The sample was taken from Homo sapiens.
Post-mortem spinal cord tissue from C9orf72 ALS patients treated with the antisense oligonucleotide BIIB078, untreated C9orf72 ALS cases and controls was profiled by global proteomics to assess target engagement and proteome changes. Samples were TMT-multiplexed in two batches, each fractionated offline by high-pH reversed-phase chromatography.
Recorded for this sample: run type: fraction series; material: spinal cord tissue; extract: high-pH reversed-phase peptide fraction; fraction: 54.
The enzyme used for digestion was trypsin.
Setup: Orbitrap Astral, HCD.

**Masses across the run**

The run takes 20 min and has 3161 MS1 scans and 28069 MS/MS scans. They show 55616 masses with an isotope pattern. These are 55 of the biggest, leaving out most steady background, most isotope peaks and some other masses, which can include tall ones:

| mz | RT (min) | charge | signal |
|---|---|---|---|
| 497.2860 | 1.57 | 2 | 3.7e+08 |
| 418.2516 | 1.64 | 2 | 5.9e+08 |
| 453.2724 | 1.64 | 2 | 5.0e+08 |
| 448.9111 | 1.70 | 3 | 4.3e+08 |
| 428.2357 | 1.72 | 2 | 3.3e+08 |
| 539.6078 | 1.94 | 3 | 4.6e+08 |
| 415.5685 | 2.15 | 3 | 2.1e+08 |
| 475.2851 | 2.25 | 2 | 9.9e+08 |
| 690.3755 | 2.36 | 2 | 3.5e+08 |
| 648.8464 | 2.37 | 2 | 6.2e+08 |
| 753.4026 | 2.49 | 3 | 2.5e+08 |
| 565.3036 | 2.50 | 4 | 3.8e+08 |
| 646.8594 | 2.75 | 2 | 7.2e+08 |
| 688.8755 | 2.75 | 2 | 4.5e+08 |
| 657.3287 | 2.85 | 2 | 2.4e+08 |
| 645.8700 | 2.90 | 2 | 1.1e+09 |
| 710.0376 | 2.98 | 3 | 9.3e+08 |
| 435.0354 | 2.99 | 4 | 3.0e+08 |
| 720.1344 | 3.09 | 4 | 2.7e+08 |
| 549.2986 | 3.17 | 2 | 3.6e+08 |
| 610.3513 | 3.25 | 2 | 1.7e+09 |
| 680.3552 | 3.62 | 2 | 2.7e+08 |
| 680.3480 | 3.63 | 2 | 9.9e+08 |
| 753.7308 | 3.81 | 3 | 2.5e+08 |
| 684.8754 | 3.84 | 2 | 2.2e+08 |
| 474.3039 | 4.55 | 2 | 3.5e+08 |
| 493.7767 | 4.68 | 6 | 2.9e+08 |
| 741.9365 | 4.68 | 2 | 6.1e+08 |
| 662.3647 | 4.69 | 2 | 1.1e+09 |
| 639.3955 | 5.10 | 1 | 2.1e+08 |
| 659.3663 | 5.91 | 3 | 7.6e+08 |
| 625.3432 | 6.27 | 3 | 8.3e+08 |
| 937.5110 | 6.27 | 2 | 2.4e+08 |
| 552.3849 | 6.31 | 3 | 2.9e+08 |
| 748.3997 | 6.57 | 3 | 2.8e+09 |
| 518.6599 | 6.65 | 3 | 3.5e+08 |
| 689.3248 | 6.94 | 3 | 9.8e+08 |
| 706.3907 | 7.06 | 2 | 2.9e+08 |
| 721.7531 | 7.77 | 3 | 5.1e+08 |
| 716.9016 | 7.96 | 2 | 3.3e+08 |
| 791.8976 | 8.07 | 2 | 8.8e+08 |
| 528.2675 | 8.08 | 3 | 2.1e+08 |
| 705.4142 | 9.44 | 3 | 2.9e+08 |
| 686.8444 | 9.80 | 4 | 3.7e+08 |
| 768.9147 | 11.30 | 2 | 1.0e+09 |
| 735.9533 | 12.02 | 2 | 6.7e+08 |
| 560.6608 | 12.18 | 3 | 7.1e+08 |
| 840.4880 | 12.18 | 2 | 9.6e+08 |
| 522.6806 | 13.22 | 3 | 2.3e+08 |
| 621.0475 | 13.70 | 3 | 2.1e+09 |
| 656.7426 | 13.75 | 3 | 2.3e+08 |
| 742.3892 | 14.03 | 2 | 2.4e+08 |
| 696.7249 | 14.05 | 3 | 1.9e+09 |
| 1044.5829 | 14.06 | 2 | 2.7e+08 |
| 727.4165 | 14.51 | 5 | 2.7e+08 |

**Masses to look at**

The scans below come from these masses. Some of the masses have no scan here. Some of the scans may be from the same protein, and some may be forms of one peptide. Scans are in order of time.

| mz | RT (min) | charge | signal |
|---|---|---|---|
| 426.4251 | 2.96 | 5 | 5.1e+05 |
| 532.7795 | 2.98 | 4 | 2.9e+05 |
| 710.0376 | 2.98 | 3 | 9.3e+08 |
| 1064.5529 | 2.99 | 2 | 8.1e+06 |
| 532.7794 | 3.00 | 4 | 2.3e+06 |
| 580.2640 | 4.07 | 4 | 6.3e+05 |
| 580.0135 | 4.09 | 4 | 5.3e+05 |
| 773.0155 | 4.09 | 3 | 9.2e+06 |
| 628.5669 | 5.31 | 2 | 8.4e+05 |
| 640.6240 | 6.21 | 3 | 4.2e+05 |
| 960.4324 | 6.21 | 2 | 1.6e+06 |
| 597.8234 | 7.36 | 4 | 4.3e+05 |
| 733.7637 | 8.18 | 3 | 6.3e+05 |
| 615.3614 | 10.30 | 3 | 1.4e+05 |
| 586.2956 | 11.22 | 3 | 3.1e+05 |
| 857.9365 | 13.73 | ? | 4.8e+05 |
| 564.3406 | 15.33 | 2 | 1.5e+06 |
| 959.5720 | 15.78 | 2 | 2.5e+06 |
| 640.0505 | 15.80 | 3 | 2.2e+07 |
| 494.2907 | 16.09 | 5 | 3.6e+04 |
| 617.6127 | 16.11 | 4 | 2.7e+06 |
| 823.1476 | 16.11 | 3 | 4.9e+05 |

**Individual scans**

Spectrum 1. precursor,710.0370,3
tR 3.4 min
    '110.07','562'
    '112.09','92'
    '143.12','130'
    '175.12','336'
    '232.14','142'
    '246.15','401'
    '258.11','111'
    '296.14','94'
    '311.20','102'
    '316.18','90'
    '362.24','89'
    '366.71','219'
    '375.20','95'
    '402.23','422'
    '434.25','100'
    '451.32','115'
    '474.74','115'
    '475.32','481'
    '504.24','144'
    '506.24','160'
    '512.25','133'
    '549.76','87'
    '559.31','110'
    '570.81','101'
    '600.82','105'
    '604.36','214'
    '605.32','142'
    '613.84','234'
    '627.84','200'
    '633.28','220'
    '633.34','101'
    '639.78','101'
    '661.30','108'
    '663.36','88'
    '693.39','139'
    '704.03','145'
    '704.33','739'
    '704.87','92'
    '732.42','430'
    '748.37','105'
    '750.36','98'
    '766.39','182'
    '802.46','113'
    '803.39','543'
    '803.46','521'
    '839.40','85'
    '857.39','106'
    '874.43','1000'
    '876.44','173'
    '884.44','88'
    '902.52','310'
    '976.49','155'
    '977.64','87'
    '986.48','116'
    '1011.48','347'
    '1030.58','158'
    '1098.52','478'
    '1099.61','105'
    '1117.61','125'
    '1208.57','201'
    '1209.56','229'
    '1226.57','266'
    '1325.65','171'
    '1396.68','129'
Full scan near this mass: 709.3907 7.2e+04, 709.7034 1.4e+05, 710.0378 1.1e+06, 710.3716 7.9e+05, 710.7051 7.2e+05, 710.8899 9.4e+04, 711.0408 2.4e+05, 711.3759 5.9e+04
Suggested sequence: [+304.2071]-GIEQAVQSHAVAEEEAR (prob. 0.99)
From: MICOS complex subunit MIC60 (IMMT, Q16891)
Fragment assignments: 110.07 (H immonium), 112.09 (R-NH3 immonium), 175.12 (y(1)), 246.15 (y(2)), 258.11 (int(EQ)), 362.24 (b(1)), 375.20 (y(3)), 475.32 (b(2)), 504.24 (y(4)), 506.24 (y(9)²⁺), 549.76 (y(10)²⁺), 604.36 (b(3)), 627.84 (b(9)²⁺), 633.28 (y(5)), 663.36 (b(10)²⁺), 704.03 (p-H2O³⁺), 704.33 (y(6)), 732.42 (b(4)), 803.39 (y(7)), 803.46 (b(5)), 857.39 (y(8)-NH3), 874.43 (y(8)), 902.52 (b(6)), 1011.48 (y(9)), 1030.58 (b(7)), 1098.52 (y(10)), 1099.61 (b(8)-H2O), 1117.61 (b(8)), 1208.57 (y(11)-H2O), 1209.56 (y(11)-NH3), 1226.57 (y(11)), 1325.65 (y(12)), 1396.68 (y(13))

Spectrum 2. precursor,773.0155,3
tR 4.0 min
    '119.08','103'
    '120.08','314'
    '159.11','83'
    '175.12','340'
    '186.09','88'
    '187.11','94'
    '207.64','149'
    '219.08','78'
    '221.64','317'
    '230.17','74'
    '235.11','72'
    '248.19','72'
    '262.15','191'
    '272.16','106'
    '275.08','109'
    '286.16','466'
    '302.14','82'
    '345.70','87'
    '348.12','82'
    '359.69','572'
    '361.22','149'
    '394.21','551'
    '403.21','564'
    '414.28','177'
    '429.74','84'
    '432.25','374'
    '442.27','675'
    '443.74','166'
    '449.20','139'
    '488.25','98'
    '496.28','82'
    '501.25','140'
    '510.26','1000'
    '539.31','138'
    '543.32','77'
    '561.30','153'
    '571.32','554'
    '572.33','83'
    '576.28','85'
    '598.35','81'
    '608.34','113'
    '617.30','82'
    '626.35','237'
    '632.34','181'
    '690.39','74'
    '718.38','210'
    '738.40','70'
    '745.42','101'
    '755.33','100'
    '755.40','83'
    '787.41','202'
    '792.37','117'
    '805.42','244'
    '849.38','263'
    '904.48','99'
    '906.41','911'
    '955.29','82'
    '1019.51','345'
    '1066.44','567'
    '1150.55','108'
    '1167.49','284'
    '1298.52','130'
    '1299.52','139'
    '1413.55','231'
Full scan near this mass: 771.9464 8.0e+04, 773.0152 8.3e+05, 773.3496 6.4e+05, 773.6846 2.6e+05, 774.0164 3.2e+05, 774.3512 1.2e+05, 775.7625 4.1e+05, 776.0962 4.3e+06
Suggested sequence: [+304.2071]-HEFSVDMTC[+57.0215]GGC[+57.0215]AEAVSR (prob. 0.99)
From: Copper transport protein ATOX1 (ATOX1, O00244)
Fragment assignments: 120.08 (F immonium), 159.11 (int(SV-CO)), 175.12 (y(1)), 187.11 (int(SV)), 221.64 (b(1)²⁺), 235.11 (int(FS)), 262.15 (y(2)), 275.08 (int(C[+57.0215]GG)), 286.16 (b(2)²⁺), 302.14 (int(SVD)), 348.12 (int(DMT)), 359.69 (b(3)²⁺), 361.22 (y(3)), 394.21 (b(4)-H2O²⁺), 403.21 (b(4)²⁺), 414.28 (a(1)), 432.25 (y(4)), 442.27 (b(1)), 443.74 (b(5)-H2O²⁺), 449.20 (int(FSVD)), 501.25 (b(6)-H2O²⁺), 510.26 (b(6)²⁺), 543.32 (a(2)), 561.30 (y(5)), 571.32 (b(2)), 617.30 (b(8)-H2O²⁺), 632.34 (y(6)), 690.39 (a(3)), 718.38 (b(3)), 787.41 (b(4)-H2O), 792.37 (y(7)), 805.42 (b(4)), 849.38 (y(8)), 904.48 (b(5)), 906.41 (y(9)), 1019.51 (b(6)), 1066.44 (y(10)), 1150.55 (b(7)), 1167.49 (y(11)), 1298.52 (y(12)), 1299.52 (y(12) 13C), 1413.55 (y(13))

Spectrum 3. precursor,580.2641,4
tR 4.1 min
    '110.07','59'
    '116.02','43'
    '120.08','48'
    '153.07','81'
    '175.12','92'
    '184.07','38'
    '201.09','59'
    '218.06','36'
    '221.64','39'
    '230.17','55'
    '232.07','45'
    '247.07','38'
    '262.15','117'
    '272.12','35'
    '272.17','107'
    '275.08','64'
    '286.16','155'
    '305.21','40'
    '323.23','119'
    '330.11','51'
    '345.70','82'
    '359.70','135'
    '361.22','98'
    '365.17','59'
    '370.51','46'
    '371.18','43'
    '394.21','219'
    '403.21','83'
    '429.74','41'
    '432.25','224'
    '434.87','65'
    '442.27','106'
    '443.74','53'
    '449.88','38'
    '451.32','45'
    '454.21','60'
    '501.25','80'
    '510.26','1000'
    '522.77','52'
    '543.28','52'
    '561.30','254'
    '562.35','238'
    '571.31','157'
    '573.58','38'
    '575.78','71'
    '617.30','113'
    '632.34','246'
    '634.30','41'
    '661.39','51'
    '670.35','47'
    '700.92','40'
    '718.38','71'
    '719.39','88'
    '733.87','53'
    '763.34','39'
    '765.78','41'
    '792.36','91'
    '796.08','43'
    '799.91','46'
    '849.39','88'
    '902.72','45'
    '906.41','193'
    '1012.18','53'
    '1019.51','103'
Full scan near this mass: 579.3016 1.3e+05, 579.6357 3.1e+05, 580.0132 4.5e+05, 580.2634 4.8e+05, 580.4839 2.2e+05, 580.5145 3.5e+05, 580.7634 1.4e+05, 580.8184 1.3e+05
Suggested sequence: [+304.2071]-HEFSVDMTC[+57.0215]GGC[+57.0215]AEAVSR as its M+1 isotope (prob. 0.99)
From: Copper transport protein ATOX1 (ATOX1, O00244)
Fragment assignments: 110.07 (H immonium), 120.08 (F immonium), 175.12 (y(1)), 201.09 (int(AE)), 218.06 (int(C[+57.0215]G)), 221.64 (b(1)²⁺), 232.07 (int(C[+57.0215]A)), 247.07 (int(DM)), 262.15 (y(2)), 272.12 (int(AEA)), 275.08 (int(C[+57.0215]GG)), 286.16 (b(2)²⁺), 305.21 (cleaved tag), 359.70 (b(3)²⁺), 361.22 (y(3)), 394.21 (b(4)-H2O²⁺), 403.21 (b(4)²⁺), 432.25 (y(4)), 442.27 (b(1)), 443.74 (b(5)-H2O²⁺), 501.25 (b(6)-H2O²⁺), 510.26 (b(6)²⁺), 543.28 (y(5)-H2O), 561.30 (y(5)), 571.31 (b(2)), 575.78 (b(7)²⁺), 617.30 (b(8)-H2O²⁺), 632.34 (y(6)), 718.38 (b(3)), 719.39 (b(3) 13C), 763.34 (b(11)²⁺), 792.36 (y(7)), 849.39 (y(8)), 906.41 (y(9)), 1019.51 (b(6))

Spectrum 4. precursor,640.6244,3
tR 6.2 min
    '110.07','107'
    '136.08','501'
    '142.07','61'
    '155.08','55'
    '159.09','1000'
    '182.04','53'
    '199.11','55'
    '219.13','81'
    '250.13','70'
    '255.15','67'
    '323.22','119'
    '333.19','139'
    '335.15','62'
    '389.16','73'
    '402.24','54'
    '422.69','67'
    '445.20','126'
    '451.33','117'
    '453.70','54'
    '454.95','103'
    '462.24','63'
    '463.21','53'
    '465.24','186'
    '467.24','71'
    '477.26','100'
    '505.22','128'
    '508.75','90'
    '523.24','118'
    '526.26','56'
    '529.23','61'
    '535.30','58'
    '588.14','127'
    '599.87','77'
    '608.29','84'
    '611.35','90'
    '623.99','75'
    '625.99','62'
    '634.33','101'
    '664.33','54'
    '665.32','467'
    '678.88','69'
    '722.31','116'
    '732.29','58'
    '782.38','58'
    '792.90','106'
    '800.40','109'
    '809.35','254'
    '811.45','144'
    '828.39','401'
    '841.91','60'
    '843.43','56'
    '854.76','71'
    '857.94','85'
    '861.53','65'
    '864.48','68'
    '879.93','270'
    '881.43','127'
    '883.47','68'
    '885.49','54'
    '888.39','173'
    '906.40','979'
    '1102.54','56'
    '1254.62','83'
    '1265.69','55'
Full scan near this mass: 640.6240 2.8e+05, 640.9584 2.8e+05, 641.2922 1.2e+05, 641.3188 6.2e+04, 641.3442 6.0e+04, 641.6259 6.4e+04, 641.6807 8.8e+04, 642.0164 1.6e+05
Suggested sequence: [+304.2071]-C[+57.0215]AEYWPSMEEGTR (prob. 0.99)
From: Receptor-type tyrosine-protein phosphatase C (PTPRC, P08575)
Fragment assignments: 136.08 (Y immonium), 159.09 (W immonium), 333.19 (y(3)), 445.20 (y(4)-NH3), 453.70 (y(8)²⁺), 465.24 (b(1)), 665.32 (b(3)), 722.31 (y(6)), 800.40 (a(4)), 809.35 (y(7)), 828.39 (b(4)), 888.39 (y(8)-H2O), 906.40 (y(8))

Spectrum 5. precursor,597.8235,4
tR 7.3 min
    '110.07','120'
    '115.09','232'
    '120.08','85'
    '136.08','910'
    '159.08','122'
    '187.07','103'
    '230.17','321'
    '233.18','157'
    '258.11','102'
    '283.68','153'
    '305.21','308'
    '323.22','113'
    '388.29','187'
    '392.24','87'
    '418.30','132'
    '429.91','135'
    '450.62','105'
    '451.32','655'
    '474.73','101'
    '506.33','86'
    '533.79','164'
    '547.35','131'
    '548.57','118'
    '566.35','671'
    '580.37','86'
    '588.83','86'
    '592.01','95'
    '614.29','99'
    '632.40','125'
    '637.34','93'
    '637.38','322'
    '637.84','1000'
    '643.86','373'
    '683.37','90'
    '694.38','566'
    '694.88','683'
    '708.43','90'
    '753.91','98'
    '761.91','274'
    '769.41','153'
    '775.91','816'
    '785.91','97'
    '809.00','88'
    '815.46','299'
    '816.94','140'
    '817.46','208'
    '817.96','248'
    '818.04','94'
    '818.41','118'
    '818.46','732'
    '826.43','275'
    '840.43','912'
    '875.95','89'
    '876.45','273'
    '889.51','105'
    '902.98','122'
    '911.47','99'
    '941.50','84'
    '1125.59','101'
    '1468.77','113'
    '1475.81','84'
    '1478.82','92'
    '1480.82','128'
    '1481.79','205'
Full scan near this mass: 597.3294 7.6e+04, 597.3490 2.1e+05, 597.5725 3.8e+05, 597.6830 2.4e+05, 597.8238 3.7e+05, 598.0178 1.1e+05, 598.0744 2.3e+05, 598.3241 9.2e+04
Suggested sequence: [+304.2071]-LQDNVREDLYEAADK[+304.2071] as its M+1 isotope (prob. 0.99)
From: Prostaglandin E synthase 2 (PTGES2, Q9H7Z7)
Fragment assignments: 136.08 (Y immonium), 159.08 (int(AD-CO)), 187.07 (int(AD)), 258.11 (int(AAD)), 283.68 (y(2)²⁺), 305.21 (cleaved tag), 418.30 (b(1)), 451.32 (y(1)), 566.35 (y(2)), 637.38 (y(3)), 637.84 (b(8)²⁺), 694.38 (b(9)²⁺), 694.88 (b(9)²⁺ 13C), 708.43 (y(4)), 775.91 (b(10)²⁺), 840.43 (b(11)²⁺), 875.95 (b(12)²⁺), 876.45 (b(12)²⁺ 13C), 911.47 (b(13)²⁺)

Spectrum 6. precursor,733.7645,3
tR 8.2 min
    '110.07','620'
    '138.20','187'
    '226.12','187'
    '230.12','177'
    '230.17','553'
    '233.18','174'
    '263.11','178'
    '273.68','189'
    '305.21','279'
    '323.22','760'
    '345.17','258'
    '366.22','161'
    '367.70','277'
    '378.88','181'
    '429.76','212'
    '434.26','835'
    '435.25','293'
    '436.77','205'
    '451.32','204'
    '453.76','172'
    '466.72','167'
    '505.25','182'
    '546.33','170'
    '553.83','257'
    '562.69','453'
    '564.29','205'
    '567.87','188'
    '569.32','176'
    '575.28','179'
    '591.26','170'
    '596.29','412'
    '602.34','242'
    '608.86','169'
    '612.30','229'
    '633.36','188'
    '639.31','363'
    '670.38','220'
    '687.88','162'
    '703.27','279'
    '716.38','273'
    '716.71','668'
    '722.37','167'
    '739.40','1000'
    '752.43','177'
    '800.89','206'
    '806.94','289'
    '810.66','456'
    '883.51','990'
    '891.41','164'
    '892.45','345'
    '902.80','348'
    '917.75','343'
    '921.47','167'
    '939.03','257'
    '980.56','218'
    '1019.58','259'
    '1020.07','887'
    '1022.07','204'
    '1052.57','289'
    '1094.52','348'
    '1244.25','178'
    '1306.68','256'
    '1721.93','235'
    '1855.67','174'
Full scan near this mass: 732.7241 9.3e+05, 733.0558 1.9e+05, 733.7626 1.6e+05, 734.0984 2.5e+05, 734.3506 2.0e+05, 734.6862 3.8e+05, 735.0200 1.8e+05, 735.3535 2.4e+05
Suggested sequence: none found

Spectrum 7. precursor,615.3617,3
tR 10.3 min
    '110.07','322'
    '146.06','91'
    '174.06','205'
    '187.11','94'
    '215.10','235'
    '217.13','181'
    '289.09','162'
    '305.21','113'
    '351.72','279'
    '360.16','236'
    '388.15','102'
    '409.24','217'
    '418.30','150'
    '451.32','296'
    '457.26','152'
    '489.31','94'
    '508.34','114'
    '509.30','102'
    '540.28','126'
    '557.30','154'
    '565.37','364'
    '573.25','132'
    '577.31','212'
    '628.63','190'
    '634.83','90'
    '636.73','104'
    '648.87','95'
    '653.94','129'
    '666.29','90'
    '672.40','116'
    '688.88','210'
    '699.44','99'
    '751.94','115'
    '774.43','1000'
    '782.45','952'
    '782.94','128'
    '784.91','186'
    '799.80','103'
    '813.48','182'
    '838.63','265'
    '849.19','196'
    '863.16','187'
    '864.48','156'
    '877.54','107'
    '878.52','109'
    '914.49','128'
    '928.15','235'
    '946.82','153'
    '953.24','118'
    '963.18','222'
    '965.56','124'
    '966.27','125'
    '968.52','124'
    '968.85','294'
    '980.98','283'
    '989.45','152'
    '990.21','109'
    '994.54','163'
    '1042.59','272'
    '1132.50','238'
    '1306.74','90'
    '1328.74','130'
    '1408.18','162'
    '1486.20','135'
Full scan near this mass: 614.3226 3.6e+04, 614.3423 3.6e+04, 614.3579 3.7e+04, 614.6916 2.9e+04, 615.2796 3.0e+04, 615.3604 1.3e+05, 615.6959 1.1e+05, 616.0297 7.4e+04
Suggested sequence: [+304.2071]-LFHNPFYIGK[+304.2071] (prob. 0.99)
From: Myotubularin-related protein 10 (MTMR10, Q9NXD2)
Fragment assignments: 110.07 (H immonium), 305.21 (cleaved tag), 351.72 (b(3)²⁺), 418.30 (b(1)), 451.32 (y(1)), 457.26 (b(5)²⁺), 508.34 (y(2)), 565.37 (b(2)), 1042.59 (b(6)-H2O)

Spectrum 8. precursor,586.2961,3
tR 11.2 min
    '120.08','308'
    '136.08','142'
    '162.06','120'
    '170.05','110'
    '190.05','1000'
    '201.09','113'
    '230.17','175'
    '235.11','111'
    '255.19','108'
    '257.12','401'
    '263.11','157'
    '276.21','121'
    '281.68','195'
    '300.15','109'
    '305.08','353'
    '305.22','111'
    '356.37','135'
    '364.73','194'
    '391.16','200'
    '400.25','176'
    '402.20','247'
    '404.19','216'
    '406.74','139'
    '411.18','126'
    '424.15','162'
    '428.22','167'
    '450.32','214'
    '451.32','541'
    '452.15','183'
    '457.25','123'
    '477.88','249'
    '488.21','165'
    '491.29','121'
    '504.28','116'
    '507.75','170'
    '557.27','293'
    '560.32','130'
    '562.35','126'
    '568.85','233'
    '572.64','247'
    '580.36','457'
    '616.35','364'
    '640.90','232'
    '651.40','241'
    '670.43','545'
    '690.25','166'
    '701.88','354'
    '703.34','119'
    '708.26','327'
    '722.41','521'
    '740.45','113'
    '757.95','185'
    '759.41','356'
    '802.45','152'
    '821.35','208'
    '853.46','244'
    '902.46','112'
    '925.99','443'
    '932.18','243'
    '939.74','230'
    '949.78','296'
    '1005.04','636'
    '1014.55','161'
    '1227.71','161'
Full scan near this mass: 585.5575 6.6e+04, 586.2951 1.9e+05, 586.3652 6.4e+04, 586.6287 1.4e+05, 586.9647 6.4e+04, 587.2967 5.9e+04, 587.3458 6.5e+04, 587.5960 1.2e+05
Suggested sequence: [+42.0106]-M[+15.9949]DFQQLADVAEK[+304.2071] (prob. 0.99)
From: Maturin (MTURN, Q8N3F0)
Fragment assignments: 120.08 (F immonium), 162.06 (a(1)), 190.05 (b(1)), 281.68 (y(2)-H2O²⁺), 300.15 (int(LAD)), 305.08 (b(2)), 391.16 (int(DFQ)), 404.19 (int(FQQ)), 424.15 (a(3)), 428.22 (int(QLAD)), 451.32 (y(1)), 452.15 (b(3)), 562.35 (y(2)-H2O), 580.36 (y(2)), 651.40 (y(3)), 690.25 (b(5)-H2O), 708.26 (b(5)), 821.35 (b(6))

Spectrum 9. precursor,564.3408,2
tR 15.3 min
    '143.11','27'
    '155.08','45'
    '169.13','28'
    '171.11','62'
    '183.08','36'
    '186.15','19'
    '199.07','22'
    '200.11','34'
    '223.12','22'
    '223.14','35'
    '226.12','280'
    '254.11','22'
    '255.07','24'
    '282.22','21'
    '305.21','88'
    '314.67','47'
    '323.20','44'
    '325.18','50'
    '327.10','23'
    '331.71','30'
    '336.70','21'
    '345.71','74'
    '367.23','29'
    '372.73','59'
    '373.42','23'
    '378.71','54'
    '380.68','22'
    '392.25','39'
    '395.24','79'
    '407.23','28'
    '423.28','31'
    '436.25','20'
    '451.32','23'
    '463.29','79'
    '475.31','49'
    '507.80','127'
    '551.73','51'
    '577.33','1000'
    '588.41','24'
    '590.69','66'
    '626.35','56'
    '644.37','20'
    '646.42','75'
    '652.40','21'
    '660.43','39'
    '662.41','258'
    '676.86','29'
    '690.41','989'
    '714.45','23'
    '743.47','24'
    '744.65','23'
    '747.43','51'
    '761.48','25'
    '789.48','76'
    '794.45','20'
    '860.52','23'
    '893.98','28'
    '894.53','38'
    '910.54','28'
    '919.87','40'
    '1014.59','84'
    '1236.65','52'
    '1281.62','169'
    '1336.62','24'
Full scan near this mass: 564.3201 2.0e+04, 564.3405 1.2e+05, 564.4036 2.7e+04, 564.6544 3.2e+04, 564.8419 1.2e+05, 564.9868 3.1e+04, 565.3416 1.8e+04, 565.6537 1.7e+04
Suggested sequence: unknown

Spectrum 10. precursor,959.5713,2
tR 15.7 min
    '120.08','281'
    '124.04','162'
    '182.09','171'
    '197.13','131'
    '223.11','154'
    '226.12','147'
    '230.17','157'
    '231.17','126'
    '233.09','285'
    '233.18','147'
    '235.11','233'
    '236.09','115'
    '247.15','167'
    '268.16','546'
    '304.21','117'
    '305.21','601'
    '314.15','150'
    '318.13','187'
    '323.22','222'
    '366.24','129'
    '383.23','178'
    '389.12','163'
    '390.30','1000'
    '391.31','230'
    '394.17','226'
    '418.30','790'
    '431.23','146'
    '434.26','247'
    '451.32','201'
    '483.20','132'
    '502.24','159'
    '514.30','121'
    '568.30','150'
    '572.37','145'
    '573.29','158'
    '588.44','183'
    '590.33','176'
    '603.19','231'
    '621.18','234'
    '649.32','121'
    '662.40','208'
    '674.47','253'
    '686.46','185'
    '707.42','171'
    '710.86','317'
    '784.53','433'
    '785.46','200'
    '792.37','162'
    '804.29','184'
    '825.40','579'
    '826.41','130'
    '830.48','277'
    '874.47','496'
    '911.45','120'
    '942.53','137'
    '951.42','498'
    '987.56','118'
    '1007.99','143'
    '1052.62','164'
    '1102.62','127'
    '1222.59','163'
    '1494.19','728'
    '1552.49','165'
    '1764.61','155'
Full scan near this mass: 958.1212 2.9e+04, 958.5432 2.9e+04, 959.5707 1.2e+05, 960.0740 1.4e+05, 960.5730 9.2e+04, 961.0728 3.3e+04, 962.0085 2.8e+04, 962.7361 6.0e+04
Suggested sequence: [+304.2071]-LPGLVFLYMEK[+304.2071] (prob. 0.99)
From: Prolargin (PRELP, P51888)
Fragment assignments: 120.08 (F immonium), 268.16 (int(PGL)), 305.21 (cleaved tag), 390.30 (a(1)), 418.30 (b(1)), 451.32 (y(1)), 514.30 (int(PGLVF)), 572.37 (b(3)), 784.53 (b(5)), 874.47 (y(4)), 987.56 (y(5))

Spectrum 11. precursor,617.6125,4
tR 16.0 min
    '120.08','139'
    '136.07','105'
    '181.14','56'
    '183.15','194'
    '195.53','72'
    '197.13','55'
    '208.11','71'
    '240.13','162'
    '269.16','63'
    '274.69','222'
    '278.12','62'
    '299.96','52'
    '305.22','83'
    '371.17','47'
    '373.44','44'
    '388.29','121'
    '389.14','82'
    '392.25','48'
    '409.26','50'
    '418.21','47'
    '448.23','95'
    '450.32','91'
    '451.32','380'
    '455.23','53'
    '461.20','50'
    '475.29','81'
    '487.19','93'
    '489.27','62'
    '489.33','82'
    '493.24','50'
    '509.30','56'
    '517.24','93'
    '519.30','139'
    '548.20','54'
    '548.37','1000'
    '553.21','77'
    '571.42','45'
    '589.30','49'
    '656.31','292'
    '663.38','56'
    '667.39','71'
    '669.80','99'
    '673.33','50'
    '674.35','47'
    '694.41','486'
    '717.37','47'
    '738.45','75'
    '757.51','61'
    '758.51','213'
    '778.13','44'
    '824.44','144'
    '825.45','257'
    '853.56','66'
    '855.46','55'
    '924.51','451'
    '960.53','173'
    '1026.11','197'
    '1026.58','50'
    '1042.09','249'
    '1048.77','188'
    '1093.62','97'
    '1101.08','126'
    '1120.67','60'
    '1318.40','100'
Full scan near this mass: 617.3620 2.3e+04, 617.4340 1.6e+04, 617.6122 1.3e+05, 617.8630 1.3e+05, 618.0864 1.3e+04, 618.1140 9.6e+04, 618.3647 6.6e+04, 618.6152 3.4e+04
Suggested sequence: [+304.2071]-LFEMVLGPAAYNVPLPK[+304.2071] (prob. 0.90)
From: MICOS complex subunit MIC60 (IMMT, Q16891)
Fragment assignments: 120.08 (F immonium), 136.07 (Y immonium), 197.13 (int(VP)), 240.13 (int(PAA)), 274.69 (y(2)²⁺), 451.32 (y(1)), 517.24 (int(PAAYN)), 548.37 (y(2)), 694.41 (b(3)), 758.51 (y(4)), 825.45 (b(4)), 924.51 (b(5))

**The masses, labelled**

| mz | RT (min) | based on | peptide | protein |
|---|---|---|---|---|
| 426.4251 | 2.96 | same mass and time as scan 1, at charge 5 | [+304.2071]-GIEQAVQSHAVAEEEAR | IMMT |
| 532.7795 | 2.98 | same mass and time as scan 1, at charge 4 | [+304.2071]-GIEQAVQSHAVAEEEAR | IMMT |
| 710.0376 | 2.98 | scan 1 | [+304.2071]-GIEQAVQSHAVAEEEAR | IMMT |
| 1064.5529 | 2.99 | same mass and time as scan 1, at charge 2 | [+304.2071]-GIEQAVQSHAVAEEEAR | IMMT |
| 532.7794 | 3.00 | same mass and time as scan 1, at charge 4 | [+304.2071]-GIEQAVQSHAVAEEEAR | IMMT |
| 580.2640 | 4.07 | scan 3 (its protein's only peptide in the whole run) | [+304.2071]-HEFSVDMTC[+57.0215]GGC[+57.0215]AEAVSR as its M+1 isotope | ATOX1 (rests on one peptide) |
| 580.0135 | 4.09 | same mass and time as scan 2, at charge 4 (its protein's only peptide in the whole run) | [+304.2071]-HEFSVDMTC[+57.0215]GGC[+57.0215]AEAVSR | ATOX1 (rests on one peptide) |
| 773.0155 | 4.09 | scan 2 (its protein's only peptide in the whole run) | [+304.2071]-HEFSVDMTC[+57.0215]GGC[+57.0215]AEAVSR | ATOX1 (rests on one peptide) |
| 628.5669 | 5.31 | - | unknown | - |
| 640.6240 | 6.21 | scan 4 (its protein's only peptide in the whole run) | [+304.2071]-C[+57.0215]AEYWPSMEEGTR | PTPRC (rests on one peptide) |
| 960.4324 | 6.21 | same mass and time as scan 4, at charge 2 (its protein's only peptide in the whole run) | [+304.2071]-C[+57.0215]AEYWPSMEEGTR | PTPRC (rests on one peptide) |
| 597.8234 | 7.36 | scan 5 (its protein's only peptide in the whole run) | [+304.2071]-LQDNVREDLYEAADK[+304.2071] as its M+1 isotope | PTGES2 (rests on one peptide) |
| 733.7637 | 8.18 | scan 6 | unknown | - |
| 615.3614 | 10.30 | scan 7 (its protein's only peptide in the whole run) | [+304.2071]-LFHNPFYIGK[+304.2071] | MTMR10 (rests on one peptide) |
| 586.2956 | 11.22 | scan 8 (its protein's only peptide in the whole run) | [+42.0106]-M[+15.9949]DFQQLADVAEK[+304.2071] | MTURN (rests on one peptide) |
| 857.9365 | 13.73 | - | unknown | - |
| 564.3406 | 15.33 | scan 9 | unknown | - |
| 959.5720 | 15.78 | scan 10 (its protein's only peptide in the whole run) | [+304.2071]-LPGLVFLYMEK[+304.2071] | PRELP (rests on one peptide) |
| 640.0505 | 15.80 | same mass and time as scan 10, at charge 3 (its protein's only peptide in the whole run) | [+304.2071]-LPGLVFLYMEK[+304.2071] | PRELP (rests on one peptide) |
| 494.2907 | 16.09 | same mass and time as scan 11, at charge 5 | [+304.2071]-LFEMVLGPAAYNVPLPK[+304.2071] | IMMT |
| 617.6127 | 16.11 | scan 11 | [+304.2071]-LFEMVLGPAAYNVPLPK[+304.2071] | IMMT |
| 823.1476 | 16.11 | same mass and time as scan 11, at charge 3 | [+304.2071]-LFEMVLGPAAYNVPLPK[+304.2071] | IMMT |

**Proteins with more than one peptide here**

- Scans 1 and 11: 2 peptides of MICOS complex subunit MIC60 (IMMT, Q16891). These scans cover residues 85-101 and 548-564 of its 758 residues.